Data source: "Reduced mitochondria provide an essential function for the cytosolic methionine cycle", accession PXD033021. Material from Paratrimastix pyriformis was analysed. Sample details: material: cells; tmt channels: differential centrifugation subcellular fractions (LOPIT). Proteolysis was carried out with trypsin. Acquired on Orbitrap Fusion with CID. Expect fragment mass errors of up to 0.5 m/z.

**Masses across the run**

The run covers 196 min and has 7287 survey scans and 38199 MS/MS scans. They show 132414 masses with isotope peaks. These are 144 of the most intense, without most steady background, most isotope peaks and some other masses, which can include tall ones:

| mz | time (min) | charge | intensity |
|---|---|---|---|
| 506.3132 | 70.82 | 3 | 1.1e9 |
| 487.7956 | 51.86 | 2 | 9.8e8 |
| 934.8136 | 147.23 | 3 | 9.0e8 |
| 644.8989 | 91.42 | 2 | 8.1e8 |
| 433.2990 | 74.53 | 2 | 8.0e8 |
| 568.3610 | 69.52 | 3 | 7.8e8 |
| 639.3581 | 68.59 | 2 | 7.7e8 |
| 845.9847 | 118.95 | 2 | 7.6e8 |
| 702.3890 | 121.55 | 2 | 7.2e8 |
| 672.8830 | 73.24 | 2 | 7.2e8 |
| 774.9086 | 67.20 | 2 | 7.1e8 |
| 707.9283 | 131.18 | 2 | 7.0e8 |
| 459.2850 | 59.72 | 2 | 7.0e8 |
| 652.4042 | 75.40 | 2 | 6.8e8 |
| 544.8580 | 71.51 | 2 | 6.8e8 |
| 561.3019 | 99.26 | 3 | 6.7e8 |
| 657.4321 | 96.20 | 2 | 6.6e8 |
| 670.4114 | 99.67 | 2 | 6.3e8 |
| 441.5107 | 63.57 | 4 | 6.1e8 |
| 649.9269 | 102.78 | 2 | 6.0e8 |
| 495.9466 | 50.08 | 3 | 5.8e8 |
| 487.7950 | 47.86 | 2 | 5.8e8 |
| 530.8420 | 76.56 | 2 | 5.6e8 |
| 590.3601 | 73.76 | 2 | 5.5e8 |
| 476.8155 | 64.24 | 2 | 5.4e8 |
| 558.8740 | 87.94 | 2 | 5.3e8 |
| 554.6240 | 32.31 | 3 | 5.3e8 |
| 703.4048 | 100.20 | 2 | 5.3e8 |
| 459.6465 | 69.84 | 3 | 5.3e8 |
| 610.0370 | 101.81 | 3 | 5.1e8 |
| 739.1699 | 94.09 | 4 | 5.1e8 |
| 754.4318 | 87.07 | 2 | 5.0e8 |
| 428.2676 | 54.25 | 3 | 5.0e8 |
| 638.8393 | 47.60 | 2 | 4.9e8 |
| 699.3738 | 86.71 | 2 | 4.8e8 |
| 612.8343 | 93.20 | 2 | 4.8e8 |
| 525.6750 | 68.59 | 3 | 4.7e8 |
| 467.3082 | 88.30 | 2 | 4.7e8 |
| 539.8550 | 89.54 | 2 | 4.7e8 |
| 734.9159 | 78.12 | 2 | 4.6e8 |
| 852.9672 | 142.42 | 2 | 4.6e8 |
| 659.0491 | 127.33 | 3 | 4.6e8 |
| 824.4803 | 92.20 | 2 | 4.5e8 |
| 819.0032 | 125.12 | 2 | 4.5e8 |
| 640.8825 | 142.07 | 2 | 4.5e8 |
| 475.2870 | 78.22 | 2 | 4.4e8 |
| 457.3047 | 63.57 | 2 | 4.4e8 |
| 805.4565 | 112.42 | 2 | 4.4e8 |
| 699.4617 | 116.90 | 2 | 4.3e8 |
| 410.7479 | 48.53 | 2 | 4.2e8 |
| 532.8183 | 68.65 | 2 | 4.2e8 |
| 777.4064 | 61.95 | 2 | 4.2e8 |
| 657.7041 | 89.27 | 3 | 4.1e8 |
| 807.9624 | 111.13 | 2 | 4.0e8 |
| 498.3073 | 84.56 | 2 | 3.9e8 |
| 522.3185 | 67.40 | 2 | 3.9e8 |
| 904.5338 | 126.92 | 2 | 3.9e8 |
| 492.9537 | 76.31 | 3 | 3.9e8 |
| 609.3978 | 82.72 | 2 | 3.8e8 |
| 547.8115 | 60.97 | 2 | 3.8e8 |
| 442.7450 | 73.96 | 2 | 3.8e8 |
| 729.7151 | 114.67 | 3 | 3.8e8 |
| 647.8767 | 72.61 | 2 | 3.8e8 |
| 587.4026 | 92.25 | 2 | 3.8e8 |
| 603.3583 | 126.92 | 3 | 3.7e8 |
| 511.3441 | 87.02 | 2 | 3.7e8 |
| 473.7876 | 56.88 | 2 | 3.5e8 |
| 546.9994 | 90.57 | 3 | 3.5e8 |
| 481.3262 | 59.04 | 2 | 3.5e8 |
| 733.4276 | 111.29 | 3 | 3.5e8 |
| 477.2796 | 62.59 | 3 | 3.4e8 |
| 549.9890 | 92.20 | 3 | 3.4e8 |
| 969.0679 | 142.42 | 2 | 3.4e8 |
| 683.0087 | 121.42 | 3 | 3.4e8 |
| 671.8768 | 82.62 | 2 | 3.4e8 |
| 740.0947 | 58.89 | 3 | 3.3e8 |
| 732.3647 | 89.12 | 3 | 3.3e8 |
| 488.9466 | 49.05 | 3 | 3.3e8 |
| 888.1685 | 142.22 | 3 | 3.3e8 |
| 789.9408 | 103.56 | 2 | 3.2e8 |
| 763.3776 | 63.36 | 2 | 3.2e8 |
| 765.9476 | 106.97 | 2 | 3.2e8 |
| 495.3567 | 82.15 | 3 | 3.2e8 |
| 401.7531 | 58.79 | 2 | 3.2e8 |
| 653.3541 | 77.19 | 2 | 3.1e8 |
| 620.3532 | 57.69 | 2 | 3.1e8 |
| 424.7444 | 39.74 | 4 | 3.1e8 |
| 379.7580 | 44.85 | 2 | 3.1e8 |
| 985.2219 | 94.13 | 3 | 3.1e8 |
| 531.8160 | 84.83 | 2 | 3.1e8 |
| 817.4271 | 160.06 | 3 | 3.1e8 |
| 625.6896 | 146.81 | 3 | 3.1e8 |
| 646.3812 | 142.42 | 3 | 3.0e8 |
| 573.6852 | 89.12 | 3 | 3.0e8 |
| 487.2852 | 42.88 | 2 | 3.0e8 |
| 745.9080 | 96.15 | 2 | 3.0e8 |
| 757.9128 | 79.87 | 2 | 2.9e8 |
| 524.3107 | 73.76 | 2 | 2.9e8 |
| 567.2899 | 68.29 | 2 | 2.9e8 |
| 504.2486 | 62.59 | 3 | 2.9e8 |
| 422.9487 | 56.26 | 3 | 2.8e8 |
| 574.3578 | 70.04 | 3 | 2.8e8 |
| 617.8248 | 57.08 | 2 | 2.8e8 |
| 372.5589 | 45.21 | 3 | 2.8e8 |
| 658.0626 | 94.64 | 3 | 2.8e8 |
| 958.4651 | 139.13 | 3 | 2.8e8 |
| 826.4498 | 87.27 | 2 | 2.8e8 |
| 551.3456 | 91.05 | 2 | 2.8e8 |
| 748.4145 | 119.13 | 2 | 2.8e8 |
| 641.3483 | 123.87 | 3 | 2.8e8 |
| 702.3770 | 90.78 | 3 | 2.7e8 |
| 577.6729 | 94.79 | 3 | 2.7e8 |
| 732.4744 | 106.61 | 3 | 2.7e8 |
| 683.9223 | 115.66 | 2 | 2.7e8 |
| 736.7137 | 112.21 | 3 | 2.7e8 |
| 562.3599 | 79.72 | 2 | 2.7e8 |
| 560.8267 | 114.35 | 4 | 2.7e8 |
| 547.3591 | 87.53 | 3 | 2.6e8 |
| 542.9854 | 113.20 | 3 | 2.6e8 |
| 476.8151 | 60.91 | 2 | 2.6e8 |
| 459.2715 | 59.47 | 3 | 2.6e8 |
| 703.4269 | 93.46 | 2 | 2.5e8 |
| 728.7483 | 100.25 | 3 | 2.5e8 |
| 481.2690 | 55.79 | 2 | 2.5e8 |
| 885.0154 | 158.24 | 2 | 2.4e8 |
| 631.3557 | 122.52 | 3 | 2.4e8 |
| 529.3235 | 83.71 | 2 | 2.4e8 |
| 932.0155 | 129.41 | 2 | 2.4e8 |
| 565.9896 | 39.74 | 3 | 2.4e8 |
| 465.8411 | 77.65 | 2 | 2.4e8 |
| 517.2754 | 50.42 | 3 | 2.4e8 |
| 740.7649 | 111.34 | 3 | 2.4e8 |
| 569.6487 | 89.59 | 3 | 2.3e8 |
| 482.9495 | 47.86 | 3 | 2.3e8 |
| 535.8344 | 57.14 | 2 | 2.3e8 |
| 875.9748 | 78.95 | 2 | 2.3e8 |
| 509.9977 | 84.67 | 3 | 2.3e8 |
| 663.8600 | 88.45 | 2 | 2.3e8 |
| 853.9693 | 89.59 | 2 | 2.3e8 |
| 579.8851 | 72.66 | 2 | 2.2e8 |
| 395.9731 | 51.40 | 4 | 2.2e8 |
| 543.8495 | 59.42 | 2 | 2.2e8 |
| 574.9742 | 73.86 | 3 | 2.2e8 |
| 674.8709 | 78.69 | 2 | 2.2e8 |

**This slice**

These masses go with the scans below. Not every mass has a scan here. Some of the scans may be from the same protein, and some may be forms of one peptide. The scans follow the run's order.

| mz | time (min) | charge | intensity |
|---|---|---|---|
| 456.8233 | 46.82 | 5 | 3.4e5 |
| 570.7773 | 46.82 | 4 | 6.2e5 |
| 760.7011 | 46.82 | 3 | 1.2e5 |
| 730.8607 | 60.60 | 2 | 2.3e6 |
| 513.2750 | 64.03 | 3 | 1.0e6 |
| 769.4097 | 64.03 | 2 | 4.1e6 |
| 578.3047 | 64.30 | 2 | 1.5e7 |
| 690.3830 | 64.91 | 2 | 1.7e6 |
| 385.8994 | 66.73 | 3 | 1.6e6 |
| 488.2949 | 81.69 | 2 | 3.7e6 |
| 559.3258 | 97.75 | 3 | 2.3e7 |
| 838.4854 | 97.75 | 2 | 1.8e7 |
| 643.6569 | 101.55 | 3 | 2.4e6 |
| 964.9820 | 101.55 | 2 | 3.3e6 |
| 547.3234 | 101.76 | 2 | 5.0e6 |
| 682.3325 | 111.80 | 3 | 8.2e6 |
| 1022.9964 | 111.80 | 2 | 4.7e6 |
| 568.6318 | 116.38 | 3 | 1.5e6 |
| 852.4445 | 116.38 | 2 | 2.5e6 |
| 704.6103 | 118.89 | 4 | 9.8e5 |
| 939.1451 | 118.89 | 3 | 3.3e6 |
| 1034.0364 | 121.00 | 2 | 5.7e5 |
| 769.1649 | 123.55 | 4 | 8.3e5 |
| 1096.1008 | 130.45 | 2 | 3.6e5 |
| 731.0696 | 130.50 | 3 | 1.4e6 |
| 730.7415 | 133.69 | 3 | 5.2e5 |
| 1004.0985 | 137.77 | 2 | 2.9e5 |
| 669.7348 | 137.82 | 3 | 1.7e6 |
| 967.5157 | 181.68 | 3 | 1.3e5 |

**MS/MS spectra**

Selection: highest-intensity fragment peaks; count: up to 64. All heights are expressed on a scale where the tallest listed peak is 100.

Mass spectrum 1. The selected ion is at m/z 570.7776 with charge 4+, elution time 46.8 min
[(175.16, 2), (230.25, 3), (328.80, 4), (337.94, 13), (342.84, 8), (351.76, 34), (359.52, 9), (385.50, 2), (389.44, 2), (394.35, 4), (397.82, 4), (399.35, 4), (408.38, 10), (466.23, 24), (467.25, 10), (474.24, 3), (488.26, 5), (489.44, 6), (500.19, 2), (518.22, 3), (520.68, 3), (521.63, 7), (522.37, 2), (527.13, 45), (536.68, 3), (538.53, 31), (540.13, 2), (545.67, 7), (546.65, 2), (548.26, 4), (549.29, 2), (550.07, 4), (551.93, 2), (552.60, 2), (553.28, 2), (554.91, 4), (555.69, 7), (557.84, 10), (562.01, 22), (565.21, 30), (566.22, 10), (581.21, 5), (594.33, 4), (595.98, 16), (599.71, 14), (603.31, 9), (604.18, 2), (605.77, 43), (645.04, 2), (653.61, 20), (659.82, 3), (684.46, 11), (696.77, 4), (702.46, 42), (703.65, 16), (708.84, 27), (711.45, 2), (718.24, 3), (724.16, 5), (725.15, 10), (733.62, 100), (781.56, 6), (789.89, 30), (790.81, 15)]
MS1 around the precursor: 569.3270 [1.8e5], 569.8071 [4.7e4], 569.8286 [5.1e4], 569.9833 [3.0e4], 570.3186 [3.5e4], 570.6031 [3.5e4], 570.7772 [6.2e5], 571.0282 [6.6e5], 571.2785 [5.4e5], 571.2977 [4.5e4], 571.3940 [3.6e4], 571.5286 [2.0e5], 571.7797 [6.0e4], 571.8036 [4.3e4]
Top candidate: [TMT6plex]-YGDHLC[Carbamidomethyl]DDK[TMT6plex]HDYQR (very high, 99%)
Source protein: Vacuolar protein sorting-associated protein 11 homolog (PAPYR_4711, A0ABQ8UJK0)
Annotated peaks: y1 175.16, b4 2+ 351.76, b5 2+ 408.38, y3 466.23, y3 isotope 467.25, y10 3+ 527.13, y6 2+ 538.53, b3 565.21, b3 isotope 566.22, y4 581.21, y7 2+ 595.98, b8 2+ 603.31, b11 3+ 605.77, y8 2+ 653.61, b4-H2O 684.46, b4 702.46, b4 isotope 703.65, y5 718.24, y9 2+ 733.62, y10 2+ 789.89

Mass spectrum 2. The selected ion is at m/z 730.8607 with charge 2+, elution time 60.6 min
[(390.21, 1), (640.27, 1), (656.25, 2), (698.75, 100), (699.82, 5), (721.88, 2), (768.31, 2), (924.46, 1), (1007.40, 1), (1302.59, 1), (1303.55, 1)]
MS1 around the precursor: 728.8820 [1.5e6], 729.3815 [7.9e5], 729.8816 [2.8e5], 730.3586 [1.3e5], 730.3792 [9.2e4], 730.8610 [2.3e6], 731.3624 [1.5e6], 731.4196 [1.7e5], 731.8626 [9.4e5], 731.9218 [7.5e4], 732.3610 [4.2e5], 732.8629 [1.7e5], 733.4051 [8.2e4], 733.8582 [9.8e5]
Top candidate: [TMT6plex]-C[Carbamidomethyl]M[Oxidation]GVC[Carbamidomethyl]MTK[TMT6plex] (high, 90%)
Source protein: FZ domain-containing protein (PAPYR_4304, A0ABQ8UK36)
Annotated peaks: b1 390.21

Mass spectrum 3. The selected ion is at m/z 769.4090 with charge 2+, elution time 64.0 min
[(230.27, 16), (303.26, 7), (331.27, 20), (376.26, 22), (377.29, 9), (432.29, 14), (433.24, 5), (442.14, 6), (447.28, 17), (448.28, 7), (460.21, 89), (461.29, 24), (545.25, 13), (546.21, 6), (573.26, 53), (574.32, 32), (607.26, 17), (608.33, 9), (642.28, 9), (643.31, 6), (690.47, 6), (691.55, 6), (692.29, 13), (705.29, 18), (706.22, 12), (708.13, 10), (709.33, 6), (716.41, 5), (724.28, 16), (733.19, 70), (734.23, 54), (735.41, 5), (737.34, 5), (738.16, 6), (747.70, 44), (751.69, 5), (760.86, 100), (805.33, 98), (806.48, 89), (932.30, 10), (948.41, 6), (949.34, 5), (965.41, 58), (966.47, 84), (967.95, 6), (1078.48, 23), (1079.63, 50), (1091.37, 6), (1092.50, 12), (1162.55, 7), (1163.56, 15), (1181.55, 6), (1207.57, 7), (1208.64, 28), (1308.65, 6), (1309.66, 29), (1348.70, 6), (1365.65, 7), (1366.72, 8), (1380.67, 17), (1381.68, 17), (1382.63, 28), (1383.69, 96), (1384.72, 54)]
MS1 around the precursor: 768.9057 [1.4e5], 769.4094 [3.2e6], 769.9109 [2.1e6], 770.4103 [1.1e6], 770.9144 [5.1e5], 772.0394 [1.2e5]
Top candidate: [TMT6plex]-TEIC[Carbamidomethyl]PTC[Carbamidomethyl]AK[TMT6plex] (very high, 99%)
Source protein: Pre-mRNA-splicing factor RBM22 (PAPYR_4879, A0ABQ8UN12)
Annotated peaks: a1 303.26, b1 331.27, y1 376.26, a2 432.29, b2-H2O 442.14, y2 447.28, b2 460.21, b2 isotope 461.29, a3 545.25, b3 573.26, y3 607.26, y4-H2O 690.47, a4 705.29, b4 733.19, y5 805.33, y6-NH3 948.41, y6 965.41, y7 1078.48, b7 1091.37, b8 1162.55, y8 1207.57

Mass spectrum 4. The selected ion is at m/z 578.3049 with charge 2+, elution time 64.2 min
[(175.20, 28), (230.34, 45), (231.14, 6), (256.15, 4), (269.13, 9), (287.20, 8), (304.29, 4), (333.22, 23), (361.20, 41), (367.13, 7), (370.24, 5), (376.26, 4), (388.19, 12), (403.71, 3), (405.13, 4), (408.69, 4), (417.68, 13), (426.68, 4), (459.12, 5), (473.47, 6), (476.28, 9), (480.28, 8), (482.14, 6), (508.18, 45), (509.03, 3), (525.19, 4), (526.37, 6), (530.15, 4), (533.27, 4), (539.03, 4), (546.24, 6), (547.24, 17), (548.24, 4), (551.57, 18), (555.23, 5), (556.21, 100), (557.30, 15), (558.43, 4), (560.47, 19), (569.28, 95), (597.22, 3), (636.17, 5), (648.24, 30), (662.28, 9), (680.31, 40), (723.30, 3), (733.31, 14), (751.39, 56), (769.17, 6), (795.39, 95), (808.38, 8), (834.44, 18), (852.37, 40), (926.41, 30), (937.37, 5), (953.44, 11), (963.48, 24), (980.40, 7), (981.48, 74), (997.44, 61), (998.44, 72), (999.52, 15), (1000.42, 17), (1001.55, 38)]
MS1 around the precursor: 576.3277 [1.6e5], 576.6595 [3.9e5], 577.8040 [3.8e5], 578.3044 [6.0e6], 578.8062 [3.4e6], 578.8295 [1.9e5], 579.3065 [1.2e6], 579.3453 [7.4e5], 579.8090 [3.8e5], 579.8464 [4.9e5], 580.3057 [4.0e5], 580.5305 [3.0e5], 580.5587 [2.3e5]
Top candidate: [TMT6plex]-MFATATER (very high, 99%)
Source protein: FZ domain-containing protein (PAPYR_4304, A0ABQ8UK36)
Annotated peaks: y1 175.20, y2-NH3 287.20, y2 304.29, a1 333.22, b1 361.20, y3-NH3 388.19, y3 405.13, y4-NH3 459.12, y4 476.28, a2 480.28, b2 508.18, b2 isotope 509.03, prec-H2O 2+ 569.28, y6 648.24, b4-H2O 662.28, b4 680.31, b5-H2O 733.31, b5 751.39, y7 795.39, b6-H2O 834.44, b6 852.37, a7 953.44, b7-H2O 963.48, b7 981.48

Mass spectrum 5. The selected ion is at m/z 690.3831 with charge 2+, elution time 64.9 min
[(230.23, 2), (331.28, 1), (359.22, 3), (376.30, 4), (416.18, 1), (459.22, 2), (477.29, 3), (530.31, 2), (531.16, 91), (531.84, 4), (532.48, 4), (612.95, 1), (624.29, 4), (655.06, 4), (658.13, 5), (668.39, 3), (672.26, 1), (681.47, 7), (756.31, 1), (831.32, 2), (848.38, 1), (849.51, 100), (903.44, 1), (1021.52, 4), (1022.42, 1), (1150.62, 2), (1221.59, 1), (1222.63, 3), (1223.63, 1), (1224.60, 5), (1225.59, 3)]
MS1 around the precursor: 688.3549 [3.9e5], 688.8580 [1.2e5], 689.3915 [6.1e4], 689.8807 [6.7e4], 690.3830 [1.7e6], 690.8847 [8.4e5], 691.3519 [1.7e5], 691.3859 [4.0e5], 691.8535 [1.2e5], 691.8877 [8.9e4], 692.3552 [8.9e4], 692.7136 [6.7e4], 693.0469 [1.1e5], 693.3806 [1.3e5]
Top candidate: [TMT6plex]-EGDPQFTK[TMT6plex] (very high, 99%)
Source protein: Vacuolar protein sorting-associated protein 11 homolog (PAPYR_4711, A0ABQ8UJK0)
Annotated peaks: y1 376.30, b2 416.18, y2-H2O 459.22, y2 477.29, b3 531.16, y3 624.29, prec-H2O 2+ 681.47, b5 756.31, y5 849.51, b6 903.44, y7 1021.52, y7 isotope 1022.42

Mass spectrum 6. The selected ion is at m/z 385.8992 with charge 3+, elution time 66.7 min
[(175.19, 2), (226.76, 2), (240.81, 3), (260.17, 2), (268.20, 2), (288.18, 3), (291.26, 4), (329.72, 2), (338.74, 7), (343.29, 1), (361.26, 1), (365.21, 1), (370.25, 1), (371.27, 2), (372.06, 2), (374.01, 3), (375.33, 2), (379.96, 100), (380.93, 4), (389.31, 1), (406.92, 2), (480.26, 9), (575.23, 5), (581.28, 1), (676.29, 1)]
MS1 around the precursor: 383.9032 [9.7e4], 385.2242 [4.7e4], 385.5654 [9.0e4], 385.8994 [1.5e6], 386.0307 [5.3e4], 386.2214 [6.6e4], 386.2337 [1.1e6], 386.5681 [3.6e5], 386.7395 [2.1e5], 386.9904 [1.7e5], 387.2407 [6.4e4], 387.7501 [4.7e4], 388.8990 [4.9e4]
Top candidate: [TMT6plex]-LHTWTLR (very high, 99%)
Source protein: Vacuolar protein sorting-associated protein 11 homolog (PAPYR_4711, A0ABQ8UJK0)
Annotated peaks: b2 2+ 240.81, b3 2+ 291.26, y5 2+ 338.74, y3-H2O 371.27, b4-H2O 2+ 375.33, prec-H2O 3+ 379.96, b2 480.26, y4 575.23

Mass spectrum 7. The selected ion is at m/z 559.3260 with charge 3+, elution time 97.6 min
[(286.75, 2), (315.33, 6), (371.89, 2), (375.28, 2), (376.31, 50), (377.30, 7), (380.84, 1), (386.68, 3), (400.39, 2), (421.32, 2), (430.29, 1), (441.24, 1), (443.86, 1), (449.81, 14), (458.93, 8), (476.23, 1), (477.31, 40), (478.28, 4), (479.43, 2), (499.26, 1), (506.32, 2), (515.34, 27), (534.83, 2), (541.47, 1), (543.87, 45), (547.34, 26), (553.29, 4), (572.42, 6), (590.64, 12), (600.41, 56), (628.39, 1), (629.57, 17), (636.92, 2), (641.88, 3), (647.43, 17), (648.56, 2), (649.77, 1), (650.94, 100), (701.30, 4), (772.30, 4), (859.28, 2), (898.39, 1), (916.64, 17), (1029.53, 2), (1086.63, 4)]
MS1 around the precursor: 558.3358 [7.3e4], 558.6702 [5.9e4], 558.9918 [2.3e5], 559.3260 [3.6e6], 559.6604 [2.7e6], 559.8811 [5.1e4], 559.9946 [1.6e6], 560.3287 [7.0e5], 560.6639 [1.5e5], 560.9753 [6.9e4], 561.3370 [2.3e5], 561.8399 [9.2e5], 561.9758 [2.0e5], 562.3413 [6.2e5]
Top candidate: [TMT6plex]-NDLEASGLGLTK[TMT6plex] (very high, 99%)
Source protein: FZ domain-containing protein (PAPYR_4304, A0ABQ8UK36)
Annotated peaks: y1 376.31, y1 isotope 377.30, y6-H2O 2+ 400.39, b7-H2O 2+ 449.81, b7 2+ 458.93, y2 477.31, y2 isotope 478.28, b8-H2O 2+ 506.32, b8 2+ 515.34, b9 2+ 543.87, y3 590.64, b10 2+ 600.41, y4-H2O 629.57, b11-H2O 2+ 641.88, y4 647.43, y4 isotope 648.56, b11 2+ 650.94, b4 701.30, b5 772.30, b6 859.28, b7 916.64, b8 1029.53, b9 1086.63

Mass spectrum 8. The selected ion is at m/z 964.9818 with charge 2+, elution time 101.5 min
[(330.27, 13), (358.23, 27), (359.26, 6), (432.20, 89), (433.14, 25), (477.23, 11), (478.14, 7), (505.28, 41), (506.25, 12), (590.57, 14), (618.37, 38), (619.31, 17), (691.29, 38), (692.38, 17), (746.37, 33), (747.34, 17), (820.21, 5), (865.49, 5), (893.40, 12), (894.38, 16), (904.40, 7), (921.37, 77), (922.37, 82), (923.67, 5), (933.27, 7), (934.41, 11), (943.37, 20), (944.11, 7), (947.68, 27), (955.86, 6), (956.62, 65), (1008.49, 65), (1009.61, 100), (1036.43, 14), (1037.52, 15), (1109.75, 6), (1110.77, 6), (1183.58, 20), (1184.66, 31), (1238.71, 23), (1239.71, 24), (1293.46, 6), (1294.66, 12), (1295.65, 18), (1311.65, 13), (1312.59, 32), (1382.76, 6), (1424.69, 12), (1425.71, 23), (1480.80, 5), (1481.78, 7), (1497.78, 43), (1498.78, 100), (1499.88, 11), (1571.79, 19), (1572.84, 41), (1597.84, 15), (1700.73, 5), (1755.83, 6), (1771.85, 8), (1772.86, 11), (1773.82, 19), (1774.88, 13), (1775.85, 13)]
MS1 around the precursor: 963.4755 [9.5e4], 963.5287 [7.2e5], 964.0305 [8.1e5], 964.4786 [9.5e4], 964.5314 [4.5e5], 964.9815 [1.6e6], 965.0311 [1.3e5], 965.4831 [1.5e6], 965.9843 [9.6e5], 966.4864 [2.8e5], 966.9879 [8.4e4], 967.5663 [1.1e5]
Top candidate: [TMT6plex]-QFIQFDTEGSDVGTR (very high, 99%)
Source protein: Importin alpha re-exporter (PAPYR_7911, A0ABQ8UGG4)
Annotated peaks: a1 330.27, b1 358.23, b1 isotope 359.26, y4 432.20, y4 isotope 433.14, a2 477.23, b2 505.28, b2 isotope 506.25, b3 618.37, b3 isotope 619.31, y7 691.29, y7 isotope 692.38, b4 746.37, b4 isotope 747.34, a5 865.49, b5 893.40, y9-NH3 904.40, y9 921.37, prec-H2O 2+ 955.86, b6 1008.49, y10 1036.43, b7 1109.75, y11 1183.58, b8 1238.71, y12-H2O 1293.46, b9 1295.65, y12 1311.65, b10 1382.76, y13 1424.69, b11-NH3 1480.80, b11 1497.78, y14 1571.79

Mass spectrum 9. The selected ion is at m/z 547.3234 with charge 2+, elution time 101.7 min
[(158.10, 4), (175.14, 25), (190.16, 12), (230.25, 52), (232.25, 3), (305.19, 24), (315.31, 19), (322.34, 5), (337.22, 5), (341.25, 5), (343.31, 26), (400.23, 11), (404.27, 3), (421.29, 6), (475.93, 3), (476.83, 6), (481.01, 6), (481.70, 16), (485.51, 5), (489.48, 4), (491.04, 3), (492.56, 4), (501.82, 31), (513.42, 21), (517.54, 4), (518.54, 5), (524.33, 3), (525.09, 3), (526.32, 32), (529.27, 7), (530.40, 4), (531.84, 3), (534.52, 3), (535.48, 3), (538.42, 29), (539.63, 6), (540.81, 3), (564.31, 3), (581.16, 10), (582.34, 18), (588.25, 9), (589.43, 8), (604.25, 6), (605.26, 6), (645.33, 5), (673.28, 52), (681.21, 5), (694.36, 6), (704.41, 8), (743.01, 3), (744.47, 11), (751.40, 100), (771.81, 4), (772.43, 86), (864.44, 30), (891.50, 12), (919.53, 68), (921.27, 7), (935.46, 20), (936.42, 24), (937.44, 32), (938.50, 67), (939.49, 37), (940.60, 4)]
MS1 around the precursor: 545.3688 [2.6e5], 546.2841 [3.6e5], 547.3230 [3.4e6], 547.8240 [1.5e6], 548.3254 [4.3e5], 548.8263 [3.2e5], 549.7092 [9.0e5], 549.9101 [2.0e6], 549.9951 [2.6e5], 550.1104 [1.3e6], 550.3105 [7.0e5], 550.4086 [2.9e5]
Top candidate: [TMT6plex]-IGLC[Carbamidomethyl]VFR (very high, 99%)
Source protein: Uncharacterized protein (PAPYR_6354, A0ABQ8UFN8)
Annotated peaks: y1-NH3 158.10, y1 175.14, y2-NH3 305.19, a1 315.31, b1 343.31, b2 400.23, y3-NH3 404.27, y3 421.29, a3 485.51, b3 513.42, prec-H2O 2+ 538.42, y4-NH3 564.31, y4 581.16, b4 673.28, y5 694.36, a5 744.47, y6 751.40, b5 772.43, a6 891.50, b6 919.53

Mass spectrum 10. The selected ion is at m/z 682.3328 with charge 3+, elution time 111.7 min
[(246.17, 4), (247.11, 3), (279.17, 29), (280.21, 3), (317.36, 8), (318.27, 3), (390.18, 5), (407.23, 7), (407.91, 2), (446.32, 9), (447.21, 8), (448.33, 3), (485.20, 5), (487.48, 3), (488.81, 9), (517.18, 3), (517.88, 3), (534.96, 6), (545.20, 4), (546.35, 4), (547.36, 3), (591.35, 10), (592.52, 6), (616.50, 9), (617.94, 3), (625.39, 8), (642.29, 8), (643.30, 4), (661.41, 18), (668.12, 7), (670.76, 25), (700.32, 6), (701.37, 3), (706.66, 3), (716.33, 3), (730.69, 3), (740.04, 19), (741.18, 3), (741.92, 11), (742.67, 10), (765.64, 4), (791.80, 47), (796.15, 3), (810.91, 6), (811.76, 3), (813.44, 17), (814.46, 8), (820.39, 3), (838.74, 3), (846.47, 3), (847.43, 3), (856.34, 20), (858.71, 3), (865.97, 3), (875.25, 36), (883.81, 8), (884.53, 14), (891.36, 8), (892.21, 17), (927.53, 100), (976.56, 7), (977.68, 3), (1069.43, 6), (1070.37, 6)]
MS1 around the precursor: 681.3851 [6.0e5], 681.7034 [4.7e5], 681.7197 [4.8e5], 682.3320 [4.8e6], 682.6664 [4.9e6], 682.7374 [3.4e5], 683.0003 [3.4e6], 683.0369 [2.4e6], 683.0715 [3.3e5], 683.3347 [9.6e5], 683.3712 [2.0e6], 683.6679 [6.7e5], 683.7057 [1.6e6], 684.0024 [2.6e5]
Top candidate: [TMT6plex]-GVVTGGLYGDTQTC[Carbamidomethyl]QPY (high, 90%)
Source protein: Cathepsin B (PAPYR_4682, A0ABQ8UM78)
Annotated peaks: y2 279.17, y3 407.23, b3 485.20, b8 2+ 488.81, b11-H2O 2+ 616.50, b11 2+ or b5-H2O 625.39, y5 668.12, b6 700.32, b6 isotope 701.37, b13 2+ 740.04, y6 796.15, b7 813.44, b7 isotope 814.46, b15-H2O 2+ 875.25, b15 2+ 883.81, b8 976.56, b8 isotope 977.68, y9 1069.43

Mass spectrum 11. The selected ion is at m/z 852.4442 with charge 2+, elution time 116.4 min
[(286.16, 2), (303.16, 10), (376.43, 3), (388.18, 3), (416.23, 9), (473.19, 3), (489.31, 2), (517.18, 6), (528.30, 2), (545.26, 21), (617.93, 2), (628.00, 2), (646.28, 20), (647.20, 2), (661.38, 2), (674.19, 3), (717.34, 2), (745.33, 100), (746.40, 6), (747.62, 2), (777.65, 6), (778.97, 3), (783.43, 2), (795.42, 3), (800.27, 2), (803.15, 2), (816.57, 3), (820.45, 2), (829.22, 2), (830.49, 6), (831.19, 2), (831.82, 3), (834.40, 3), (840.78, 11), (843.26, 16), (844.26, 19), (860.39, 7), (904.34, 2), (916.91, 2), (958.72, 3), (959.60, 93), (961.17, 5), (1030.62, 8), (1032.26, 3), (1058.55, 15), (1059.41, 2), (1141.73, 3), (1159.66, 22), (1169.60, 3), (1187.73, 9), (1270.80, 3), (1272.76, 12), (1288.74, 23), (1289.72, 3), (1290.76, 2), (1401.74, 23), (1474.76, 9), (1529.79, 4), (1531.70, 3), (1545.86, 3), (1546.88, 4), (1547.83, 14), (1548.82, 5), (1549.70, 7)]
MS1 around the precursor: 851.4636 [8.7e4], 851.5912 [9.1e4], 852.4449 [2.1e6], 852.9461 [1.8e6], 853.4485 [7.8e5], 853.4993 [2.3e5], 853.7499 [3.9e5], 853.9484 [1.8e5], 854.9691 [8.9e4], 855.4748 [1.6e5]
Top candidate: [TMT6plex]-WTEVVDAELEQR (very high, 99%)
Source protein: F5/8 type C domain-containing protein (PAPYR_3495, A0ABQ8UMP8)
Annotated peaks: y2-NH3 286.16, y2 303.16, a1 388.18, b1 416.23, a2 489.31, b2 517.18, y4 545.26, b3 646.28, b3 isotope 647.20, y5 674.19, y6 or b4 745.33, a5 816.57, y7 860.39, y8 959.60, b7 1030.62, y9 1058.55, y9 isotope 1059.41, b8-H2O 1141.73, b8 1159.66, y10-H2O 1169.60, y10 1187.73, y11-H2O 1270.80, b9 1272.76, y11 1288.74, y11 isotope 1289.72, b10 1401.74, b11 1529.79

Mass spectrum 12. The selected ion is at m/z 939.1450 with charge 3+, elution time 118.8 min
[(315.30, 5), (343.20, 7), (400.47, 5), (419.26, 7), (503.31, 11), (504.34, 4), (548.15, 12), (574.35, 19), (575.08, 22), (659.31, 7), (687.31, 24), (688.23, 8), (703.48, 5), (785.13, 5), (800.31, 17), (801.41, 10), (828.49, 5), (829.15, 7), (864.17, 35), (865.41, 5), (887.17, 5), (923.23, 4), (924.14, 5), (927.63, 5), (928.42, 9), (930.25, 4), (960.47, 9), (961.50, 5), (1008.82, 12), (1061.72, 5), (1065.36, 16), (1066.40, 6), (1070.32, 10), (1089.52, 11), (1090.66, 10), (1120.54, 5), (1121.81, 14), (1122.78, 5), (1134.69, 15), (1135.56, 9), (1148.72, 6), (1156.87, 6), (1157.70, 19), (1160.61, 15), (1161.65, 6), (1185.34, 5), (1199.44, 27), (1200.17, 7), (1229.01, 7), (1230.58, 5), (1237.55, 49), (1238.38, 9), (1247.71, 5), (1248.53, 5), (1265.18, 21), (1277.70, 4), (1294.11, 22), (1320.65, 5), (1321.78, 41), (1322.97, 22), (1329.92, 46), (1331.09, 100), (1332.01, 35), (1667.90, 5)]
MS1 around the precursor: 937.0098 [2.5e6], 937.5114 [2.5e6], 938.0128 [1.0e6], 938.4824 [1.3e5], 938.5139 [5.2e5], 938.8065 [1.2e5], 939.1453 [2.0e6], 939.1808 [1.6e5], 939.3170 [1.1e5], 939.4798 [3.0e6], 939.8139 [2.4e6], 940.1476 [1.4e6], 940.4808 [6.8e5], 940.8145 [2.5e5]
Top candidate: [TMT6plex]-LC[Carbamidomethyl]AILC[Carbamidomethyl]EASYQENK[TMT6plex]EEMLR (very high, 99%)
Source protein: Uncharacterized protein (PAPYR_6354, A0ABQ8UFN8)
Annotated peaks: a1 315.30, b1 343.20, y3 419.26, b2 503.31, b2 isotope 504.34, y4 548.15, b3 574.35, y7 2+ 575.08, b4 687.31, b4 isotope 688.23, y9 2+ 703.48, y10 2+ 785.13, b5 800.31, b5 isotope 801.41, y11 2+ 828.49, y12 2+ 864.17, y13 2+ 928.42, b6 960.47, b6 isotope 961.50, y14 2+ 1008.82, y15 2+ 1065.36, b14 2+ 1070.32, b7 1089.52, y16 2+ 1121.81, b15 2+ 1134.69, b8 1160.61, b8 isotope 1161.65, b16 2+ 1199.44, y18 2+ 1237.55, b9 1247.71, y8 1277.70, b12 1667.90

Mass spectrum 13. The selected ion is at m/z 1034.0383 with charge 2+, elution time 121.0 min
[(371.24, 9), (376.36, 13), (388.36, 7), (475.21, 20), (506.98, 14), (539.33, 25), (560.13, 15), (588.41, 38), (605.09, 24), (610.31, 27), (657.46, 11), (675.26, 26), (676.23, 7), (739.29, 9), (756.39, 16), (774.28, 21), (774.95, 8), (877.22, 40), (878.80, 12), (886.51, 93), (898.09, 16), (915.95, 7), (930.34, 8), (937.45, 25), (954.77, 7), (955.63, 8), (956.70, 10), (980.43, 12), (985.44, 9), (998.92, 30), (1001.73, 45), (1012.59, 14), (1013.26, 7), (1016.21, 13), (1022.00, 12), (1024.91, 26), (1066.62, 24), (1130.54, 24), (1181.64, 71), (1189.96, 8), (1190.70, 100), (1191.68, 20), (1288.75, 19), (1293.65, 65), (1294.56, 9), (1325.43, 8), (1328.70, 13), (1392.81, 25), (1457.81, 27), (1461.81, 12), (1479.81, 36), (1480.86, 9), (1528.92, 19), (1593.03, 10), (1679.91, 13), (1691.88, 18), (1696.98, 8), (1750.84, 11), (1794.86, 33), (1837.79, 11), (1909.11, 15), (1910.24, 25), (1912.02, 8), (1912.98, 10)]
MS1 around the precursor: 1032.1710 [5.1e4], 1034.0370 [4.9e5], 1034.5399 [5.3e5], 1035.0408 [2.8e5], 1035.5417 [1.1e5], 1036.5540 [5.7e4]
Top candidate: [TMT6plex]-SASLSVYEDFEAYK[TMT6plex] (very high, 99%)
Source protein: Cathepsin B (PAPYR_4682, A0ABQ8UM78)
Annotated peaks: y1 376.36, b2 388.36, b3 475.21, y2 539.33, b4 588.41, y3 610.31, b5-H2O 657.46, b5 675.26, b5 isotope 676.23, y4 739.29, b6-H2O 756.39, b6 774.28, y5 886.51, b7 937.45, y6 1001.73, prec-H2O 2+ 1024.91, b8 1066.62, y7 1130.54, b9 1181.64, y8 1293.65, y8 isotope 1294.56, b10 1328.70, y9 1392.81, b11 1457.81, y10-H2O 1461.81, y10 1479.81, y10 isotope 1480.86, b12 1528.92, y11 1593.03, y12 1679.91, b13 1691.88, y13 1750.84

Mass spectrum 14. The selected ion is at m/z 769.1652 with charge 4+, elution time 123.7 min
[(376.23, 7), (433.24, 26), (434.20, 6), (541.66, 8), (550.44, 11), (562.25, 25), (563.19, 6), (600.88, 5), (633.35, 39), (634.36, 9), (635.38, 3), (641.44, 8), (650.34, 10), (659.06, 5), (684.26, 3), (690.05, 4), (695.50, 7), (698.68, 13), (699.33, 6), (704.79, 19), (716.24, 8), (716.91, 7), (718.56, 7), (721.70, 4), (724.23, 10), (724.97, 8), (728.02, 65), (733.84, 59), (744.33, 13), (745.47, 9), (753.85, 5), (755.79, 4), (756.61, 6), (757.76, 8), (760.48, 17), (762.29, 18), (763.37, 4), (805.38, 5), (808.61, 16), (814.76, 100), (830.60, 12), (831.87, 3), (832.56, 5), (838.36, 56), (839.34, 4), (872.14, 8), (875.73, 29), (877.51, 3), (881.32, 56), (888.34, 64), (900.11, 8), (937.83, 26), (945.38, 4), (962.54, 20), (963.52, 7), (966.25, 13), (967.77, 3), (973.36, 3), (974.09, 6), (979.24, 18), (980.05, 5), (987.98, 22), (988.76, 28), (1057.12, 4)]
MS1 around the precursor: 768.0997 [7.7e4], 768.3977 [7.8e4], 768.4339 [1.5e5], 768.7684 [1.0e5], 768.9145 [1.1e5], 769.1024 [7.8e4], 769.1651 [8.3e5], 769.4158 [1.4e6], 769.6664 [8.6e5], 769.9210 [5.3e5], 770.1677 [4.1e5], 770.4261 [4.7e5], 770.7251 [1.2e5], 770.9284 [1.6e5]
Top candidate: [TMT6plex]-LLGQRPNFFEVEDVTHSLEAEGK[TMT6plex] (very high, 99%)
Source protein: Vacuolar sorting protein 39/Transforming growth factor beta receptor-associated domain-containing protein (PAPYR_924, A0ABQ8UZT7)
Annotated peaks: y1 376.23, y2 433.24, y2 isotope 434.20, y8 2+ 550.44, y3 562.25, y3 isotope 563.19, y4 633.35, y4 isotope 634.36, b4 641.44, y10 2+ 650.34, b16 3+ 704.79, b17 3+ 733.84, y5-H2O 744.33, y5 762.29, b19 3+ 814.76, b12 2+ 830.60, b20 3+ 838.36, b21 3+ 881.32, b13 2+ 888.34, b14 2+ 937.83, y7 962.54, y7 isotope 963.52, b15 2+ 987.98

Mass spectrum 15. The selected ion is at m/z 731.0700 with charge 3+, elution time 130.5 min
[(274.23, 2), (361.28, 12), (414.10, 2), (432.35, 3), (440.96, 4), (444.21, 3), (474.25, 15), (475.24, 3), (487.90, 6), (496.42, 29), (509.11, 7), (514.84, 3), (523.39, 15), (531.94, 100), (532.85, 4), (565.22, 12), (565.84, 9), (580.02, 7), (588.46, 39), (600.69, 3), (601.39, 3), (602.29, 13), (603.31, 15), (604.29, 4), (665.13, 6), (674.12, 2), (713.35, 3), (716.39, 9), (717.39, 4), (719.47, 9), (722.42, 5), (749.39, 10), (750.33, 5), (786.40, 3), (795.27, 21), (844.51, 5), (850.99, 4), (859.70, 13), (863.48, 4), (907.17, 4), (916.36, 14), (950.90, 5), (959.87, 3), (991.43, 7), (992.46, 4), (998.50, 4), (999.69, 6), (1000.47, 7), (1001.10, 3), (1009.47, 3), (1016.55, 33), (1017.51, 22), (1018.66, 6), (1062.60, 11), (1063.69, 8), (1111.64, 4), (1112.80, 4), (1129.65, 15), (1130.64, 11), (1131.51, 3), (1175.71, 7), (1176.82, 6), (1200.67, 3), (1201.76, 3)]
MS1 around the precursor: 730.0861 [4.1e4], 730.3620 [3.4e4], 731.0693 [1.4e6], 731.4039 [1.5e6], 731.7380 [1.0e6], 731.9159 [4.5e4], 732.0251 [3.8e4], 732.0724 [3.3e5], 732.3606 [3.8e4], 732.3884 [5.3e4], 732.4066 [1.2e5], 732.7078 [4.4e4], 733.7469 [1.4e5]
Top candidate: [TMT6plex]-ASTLFNQALN[Deamidated]GQLELSVR (high, 90%)
Source protein: Uncharacterized protein (PAPYR_6354, A0ABQ8UFN8)
Annotated peaks: y2 274.23, y3 361.28, y4 474.25, y4 isotope 475.24, b7 2+ 496.42, b8 2+ 531.94, y10 2+ 565.22, b9 2+ 588.46, b4 602.29, y5 603.31, y5 isotope 604.29, y6 716.39, y6 isotope 717.39, b5 749.39, b5 isotope 750.33, y14 2+ or b13 2+ 795.27, y7 844.51, b14 2+ 859.70, b6 863.48, b15 2+ 916.36, b7 991.43, b7 isotope 992.46, y9-H2O 998.50, y9 1016.55, y9 isotope 1017.51, b8 1062.60, b8 isotope 1063.69, y10 1129.65, y10 isotope 1130.64, b9 1175.71, b9 isotope 1176.82, y11 1200.67, y11 isotope 1201.76

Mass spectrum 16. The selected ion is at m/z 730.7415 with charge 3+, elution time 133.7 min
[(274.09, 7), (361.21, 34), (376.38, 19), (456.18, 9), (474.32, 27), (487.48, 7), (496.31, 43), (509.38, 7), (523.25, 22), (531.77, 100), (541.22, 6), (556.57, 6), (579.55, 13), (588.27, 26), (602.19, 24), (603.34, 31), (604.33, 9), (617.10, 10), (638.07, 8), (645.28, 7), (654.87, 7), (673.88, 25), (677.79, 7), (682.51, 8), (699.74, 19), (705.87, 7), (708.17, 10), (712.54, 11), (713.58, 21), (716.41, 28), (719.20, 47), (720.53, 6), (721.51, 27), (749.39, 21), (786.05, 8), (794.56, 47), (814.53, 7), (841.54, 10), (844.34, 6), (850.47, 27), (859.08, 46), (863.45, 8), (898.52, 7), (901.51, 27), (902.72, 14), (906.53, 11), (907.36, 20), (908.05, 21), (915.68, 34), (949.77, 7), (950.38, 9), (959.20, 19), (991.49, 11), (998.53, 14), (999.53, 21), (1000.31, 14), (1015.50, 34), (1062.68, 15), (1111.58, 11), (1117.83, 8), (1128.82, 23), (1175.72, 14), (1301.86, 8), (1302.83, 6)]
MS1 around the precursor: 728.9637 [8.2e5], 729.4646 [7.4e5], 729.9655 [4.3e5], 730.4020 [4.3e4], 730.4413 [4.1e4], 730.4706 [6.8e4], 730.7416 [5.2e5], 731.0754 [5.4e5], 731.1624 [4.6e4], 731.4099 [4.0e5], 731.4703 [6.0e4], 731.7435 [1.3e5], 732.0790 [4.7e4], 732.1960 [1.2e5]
Against scan 15, the neutral mass is about 0.99 Da lighter. Recurring here: scan 15's b9, b9 2+, y2, y3, y4, y5, y6 and y7.
Top candidate: [TMT6plex]-ASTLFNQALNGQLELSVR (very high, 99%)
Source protein: Uncharacterized protein (PAPYR_6354, A0ABQ8UFN8)
Annotated peaks: y2 274.09, y3 361.21, y4-H2O 456.18, y4 474.32, b7 2+ 496.31, b8 2+ 531.77, b9-H2O 2+ 579.55, b9 2+ 588.27, y5 603.34, y5 isotope 604.33, b10 2+ 645.28, b11 2+ 673.88, y13-H2O 2+ 712.54, y6 716.41, y13 2+ 721.51, b5 749.39, b13 2+ 794.56, y7 844.34, b14 2+ 859.08, b6 863.45, y8 901.51, b15-H2O 2+ 906.53, b15 2+ 915.68, b16 2+ 959.20, b7 991.49, y9-NH3 998.53, b17-H2O 2+ 999.53, y9 1015.50, b8 1062.68, y10-NH3 1111.58, b9 1175.72

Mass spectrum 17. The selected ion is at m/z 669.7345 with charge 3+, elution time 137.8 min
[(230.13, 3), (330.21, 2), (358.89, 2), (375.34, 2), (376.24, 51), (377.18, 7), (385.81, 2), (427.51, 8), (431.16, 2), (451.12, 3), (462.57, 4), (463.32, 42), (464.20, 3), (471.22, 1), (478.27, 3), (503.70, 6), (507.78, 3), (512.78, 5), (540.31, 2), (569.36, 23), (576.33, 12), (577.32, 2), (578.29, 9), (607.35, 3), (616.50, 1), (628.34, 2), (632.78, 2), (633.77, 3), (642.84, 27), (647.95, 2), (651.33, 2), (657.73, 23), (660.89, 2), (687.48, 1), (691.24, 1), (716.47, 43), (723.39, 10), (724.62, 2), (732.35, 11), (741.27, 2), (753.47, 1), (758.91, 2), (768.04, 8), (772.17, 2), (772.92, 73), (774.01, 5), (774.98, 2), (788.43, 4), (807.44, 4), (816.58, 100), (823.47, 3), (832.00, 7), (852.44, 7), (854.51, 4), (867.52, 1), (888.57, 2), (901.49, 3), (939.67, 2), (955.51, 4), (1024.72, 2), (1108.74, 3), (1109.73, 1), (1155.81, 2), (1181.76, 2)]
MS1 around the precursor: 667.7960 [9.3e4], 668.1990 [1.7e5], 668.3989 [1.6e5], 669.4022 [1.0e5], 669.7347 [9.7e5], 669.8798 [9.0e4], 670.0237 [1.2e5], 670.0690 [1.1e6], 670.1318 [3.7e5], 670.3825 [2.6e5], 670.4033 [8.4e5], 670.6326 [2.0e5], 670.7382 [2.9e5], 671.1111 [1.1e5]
Top candidate: [TMT6plex]-AQAQLLTSIEFISK[TMT6plex] (very high, 99%)
Source protein: Importin alpha re-exporter (PAPYR_7911, A0ABQ8UGG4)
Annotated peaks: y1 376.24, y1 isotope 377.18, y2 463.32, y2 isotope 464.20, b7 2+ 478.27, b8-H2O 2+ 512.78, b9-H2O 2+ 569.36, y3 576.33, b9 2+ 578.29, b4 628.34, b10 2+ 642.84, b11 2+ 716.47, y4 723.39, b5 741.27, b12 2+ 772.92, b13-H2O 2+ 807.44, b13 2+ 816.58, y5 852.44, b6 854.51, b7 955.51

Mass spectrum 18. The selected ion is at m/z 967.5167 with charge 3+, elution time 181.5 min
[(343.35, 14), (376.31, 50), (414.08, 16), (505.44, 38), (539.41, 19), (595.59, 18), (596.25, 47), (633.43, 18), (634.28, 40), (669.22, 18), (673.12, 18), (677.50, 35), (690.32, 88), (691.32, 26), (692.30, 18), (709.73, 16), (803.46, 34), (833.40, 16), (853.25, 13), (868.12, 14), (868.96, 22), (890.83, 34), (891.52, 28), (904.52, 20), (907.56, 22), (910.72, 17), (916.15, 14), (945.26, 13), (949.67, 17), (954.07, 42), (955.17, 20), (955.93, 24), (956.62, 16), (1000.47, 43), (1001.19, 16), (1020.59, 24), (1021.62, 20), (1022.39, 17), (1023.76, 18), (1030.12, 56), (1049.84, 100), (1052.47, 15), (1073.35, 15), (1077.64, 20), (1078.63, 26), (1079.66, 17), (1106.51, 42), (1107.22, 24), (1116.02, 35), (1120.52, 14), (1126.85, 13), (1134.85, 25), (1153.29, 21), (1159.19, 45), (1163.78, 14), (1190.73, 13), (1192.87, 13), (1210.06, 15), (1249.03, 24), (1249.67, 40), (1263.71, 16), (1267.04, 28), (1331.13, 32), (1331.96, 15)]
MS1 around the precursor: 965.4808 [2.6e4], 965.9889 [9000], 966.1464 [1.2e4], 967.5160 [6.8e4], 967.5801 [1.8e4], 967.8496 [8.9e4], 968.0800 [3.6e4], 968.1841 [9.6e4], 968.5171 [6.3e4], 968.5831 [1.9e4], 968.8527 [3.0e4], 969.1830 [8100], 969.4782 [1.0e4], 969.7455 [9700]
Top candidate: [TMT6plex]-ETMSTQLGPMLTNFFAVLGQEK[TMT6plex] (very high, 99%)
Source protein: Importin alpha re-exporter (PAPYR_7911, A0ABQ8UGG4)
Annotated peaks: y1 376.31, y2 505.44, y3 633.43, y4 690.32, y4 isotope 691.32, y5 803.46, b14 2+ 890.83, b6 907.56, y7-NH3 956.62, b16 2+ 1000.47, b7 1020.59, b17 2+ 1049.84, b8 1077.64, b18 2+ 1106.51, y8 1120.52, b19 2+ 1134.85

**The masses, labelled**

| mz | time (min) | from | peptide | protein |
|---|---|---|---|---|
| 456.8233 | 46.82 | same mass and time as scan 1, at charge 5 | [TMT6plex]-YGDHLC[Carbamidomethyl]DDK[TMT6plex]HDYQR | Vacuolar protein sorting-associated protein 11 homolog (A0ABQ8UJK0) |
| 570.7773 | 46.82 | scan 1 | [TMT6plex]-YGDHLC[Carbamidomethyl]DDK[TMT6plex]HDYQR | Vacuolar protein sorting-associated protein 11 homolog (A0ABQ8UJK0) |
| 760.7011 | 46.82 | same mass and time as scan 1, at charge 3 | [TMT6plex]-YGDHLC[Carbamidomethyl]DDK[TMT6plex]HDYQR | Vacuolar protein sorting-associated protein 11 homolog (A0ABQ8UJK0) |
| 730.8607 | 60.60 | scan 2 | [TMT6plex]-C[Carbamidomethyl]M[Oxidation]GVC[Carbamidomethyl]MTK[TMT6plex] | FZ domain-containing protein (A0ABQ8UK36) |
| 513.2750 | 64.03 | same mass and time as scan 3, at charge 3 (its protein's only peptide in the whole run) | [TMT6plex]-TEIC[Carbamidomethyl]PTC[Carbamidomethyl]AK[TMT6plex] | Pre-mRNA-splicing factor RBM22 (A0ABQ8UN12) (rests on one peptide) |
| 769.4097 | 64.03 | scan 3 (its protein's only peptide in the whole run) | [TMT6plex]-TEIC[Carbamidomethyl]PTC[Carbamidomethyl]AK[TMT6plex] | Pre-mRNA-splicing factor RBM22 (A0ABQ8UN12) (rests on one peptide) |
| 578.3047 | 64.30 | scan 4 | [TMT6plex]-MFATATER | FZ domain-containing protein (A0ABQ8UK36) |
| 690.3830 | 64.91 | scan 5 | [TMT6plex]-EGDPQFTK[TMT6plex] | Vacuolar protein sorting-associated protein 11 homolog (A0ABQ8UJK0) |
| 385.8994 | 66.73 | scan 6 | [TMT6plex]-LHTWTLR | Vacuolar protein sorting-associated protein 11 homolog (A0ABQ8UJK0) |
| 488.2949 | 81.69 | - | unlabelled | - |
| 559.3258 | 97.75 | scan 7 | [TMT6plex]-NDLEASGLGLTK[TMT6plex] | FZ domain-containing protein (A0ABQ8UK36) |
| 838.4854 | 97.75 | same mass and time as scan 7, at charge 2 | [TMT6plex]-NDLEASGLGLTK[TMT6plex] | FZ domain-containing protein (A0ABQ8UK36) |
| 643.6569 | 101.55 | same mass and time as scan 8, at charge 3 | [TMT6plex]-QFIQFDTEGSDVGTR | Importin alpha re-exporter (A0ABQ8UGG4) |
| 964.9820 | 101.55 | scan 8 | [TMT6plex]-QFIQFDTEGSDVGTR | Importin alpha re-exporter (A0ABQ8UGG4) |
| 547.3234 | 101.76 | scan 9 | [TMT6plex]-IGLC[Carbamidomethyl]VFR | Uncharacterized protein (A0ABQ8UFN8) |
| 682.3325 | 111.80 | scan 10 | [TMT6plex]-GVVTGGLYGDTQTC[Carbamidomethyl]QPY | Cathepsin B (A0ABQ8UM78) |
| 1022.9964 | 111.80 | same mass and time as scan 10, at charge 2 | [TMT6plex]-GVVTGGLYGDTQTC[Carbamidomethyl]QPY | Cathepsin B (A0ABQ8UM78) |
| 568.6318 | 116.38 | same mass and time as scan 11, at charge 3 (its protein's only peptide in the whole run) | [TMT6plex]-WTEVVDAELEQR | F5/8 type C domain-containing protein (A0ABQ8UMP8) (rests on one peptide) |
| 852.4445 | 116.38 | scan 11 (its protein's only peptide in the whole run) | [TMT6plex]-WTEVVDAELEQR | F5/8 type C domain-containing protein (A0ABQ8UMP8) (rests on one peptide) |
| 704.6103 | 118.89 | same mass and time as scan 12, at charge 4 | [TMT6plex]-LC[Carbamidomethyl]AILC[Carbamidomethyl]EASYQENK[TMT6plex]EEMLR | Uncharacterized protein (A0ABQ8UFN8) |
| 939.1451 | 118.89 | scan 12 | [TMT6plex]-LC[Carbamidomethyl]AILC[Carbamidomethyl]EASYQENK[TMT6plex]EEMLR | Uncharacterized protein (A0ABQ8UFN8) |
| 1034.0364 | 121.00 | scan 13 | [TMT6plex]-SASLSVYEDFEAYK[TMT6plex] | Cathepsin B (A0ABQ8UM78) |
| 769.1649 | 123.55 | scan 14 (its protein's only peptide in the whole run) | [TMT6plex]-LLGQRPNFFEVEDVTHSLEAEGK[TMT6plex] | Vacuolar sorting protein 39/Transforming growth factor beta receptor-associated domain-containing protein (A0ABQ8UZT7) (rests on one peptide) |
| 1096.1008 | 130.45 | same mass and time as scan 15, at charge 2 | [TMT6plex]-ASTLFNQALN[Deamidated]GQLELSVR | Uncharacterized protein (A0ABQ8UFN8) |
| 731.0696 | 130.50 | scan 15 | [TMT6plex]-ASTLFNQALN[Deamidated]GQLELSVR | Uncharacterized protein (A0ABQ8UFN8) |
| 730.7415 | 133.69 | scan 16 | [TMT6plex]-ASTLFNQALNGQLELSVR | Uncharacterized protein (A0ABQ8UFN8) |
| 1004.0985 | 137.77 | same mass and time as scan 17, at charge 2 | [TMT6plex]-AQAQLLTSIEFISK[TMT6plex] | Importin alpha re-exporter (A0ABQ8UGG4) |
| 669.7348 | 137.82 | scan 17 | [TMT6plex]-AQAQLLTSIEFISK[TMT6plex] | Importin alpha re-exporter (A0ABQ8UGG4) |
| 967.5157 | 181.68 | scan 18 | [TMT6plex]-ETMSTQLGPMLTNFFAVLGQEK[TMT6plex] | Importin alpha re-exporter (A0ABQ8UGG4) |

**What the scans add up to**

- Scans 1, 5 and 6: 3 peptides of Vacuolar protein sorting-associated protein 11 homolog (PAPYR_4711, A0ABQ8UJK0). These scans cover residues 483-496, 599-605 and 1011-1018 of its 1020 residues.
- Scans 2, 4 and 7: 3 peptides of FZ domain-containing protein (PAPYR_4304, A0ABQ8UK36). These scans cover residues 22-41 and 47-54 of its 169 residues.
- Scans 8, 17 and 18: 3 peptides of Importin alpha re-exporter (PAPYR_7911, A0ABQ8UGG4). These scans cover residues 102-115, 371-385 and 549-570 of its 1063 residues.
- Scans 9, 12, 15 and 16: 3 peptides of Uncharacterized protein (PAPYR_6354, A0ABQ8UFN8). These scans cover residues 96-113, 139-157 and 201-207 of its 345 residues.
- Scans 10 and 13: 2 peptides of Cathepsin B (PAPYR_4682, A0ABQ8UM78). These scans cover residues 174-190 and 257-270 of its 338 residues.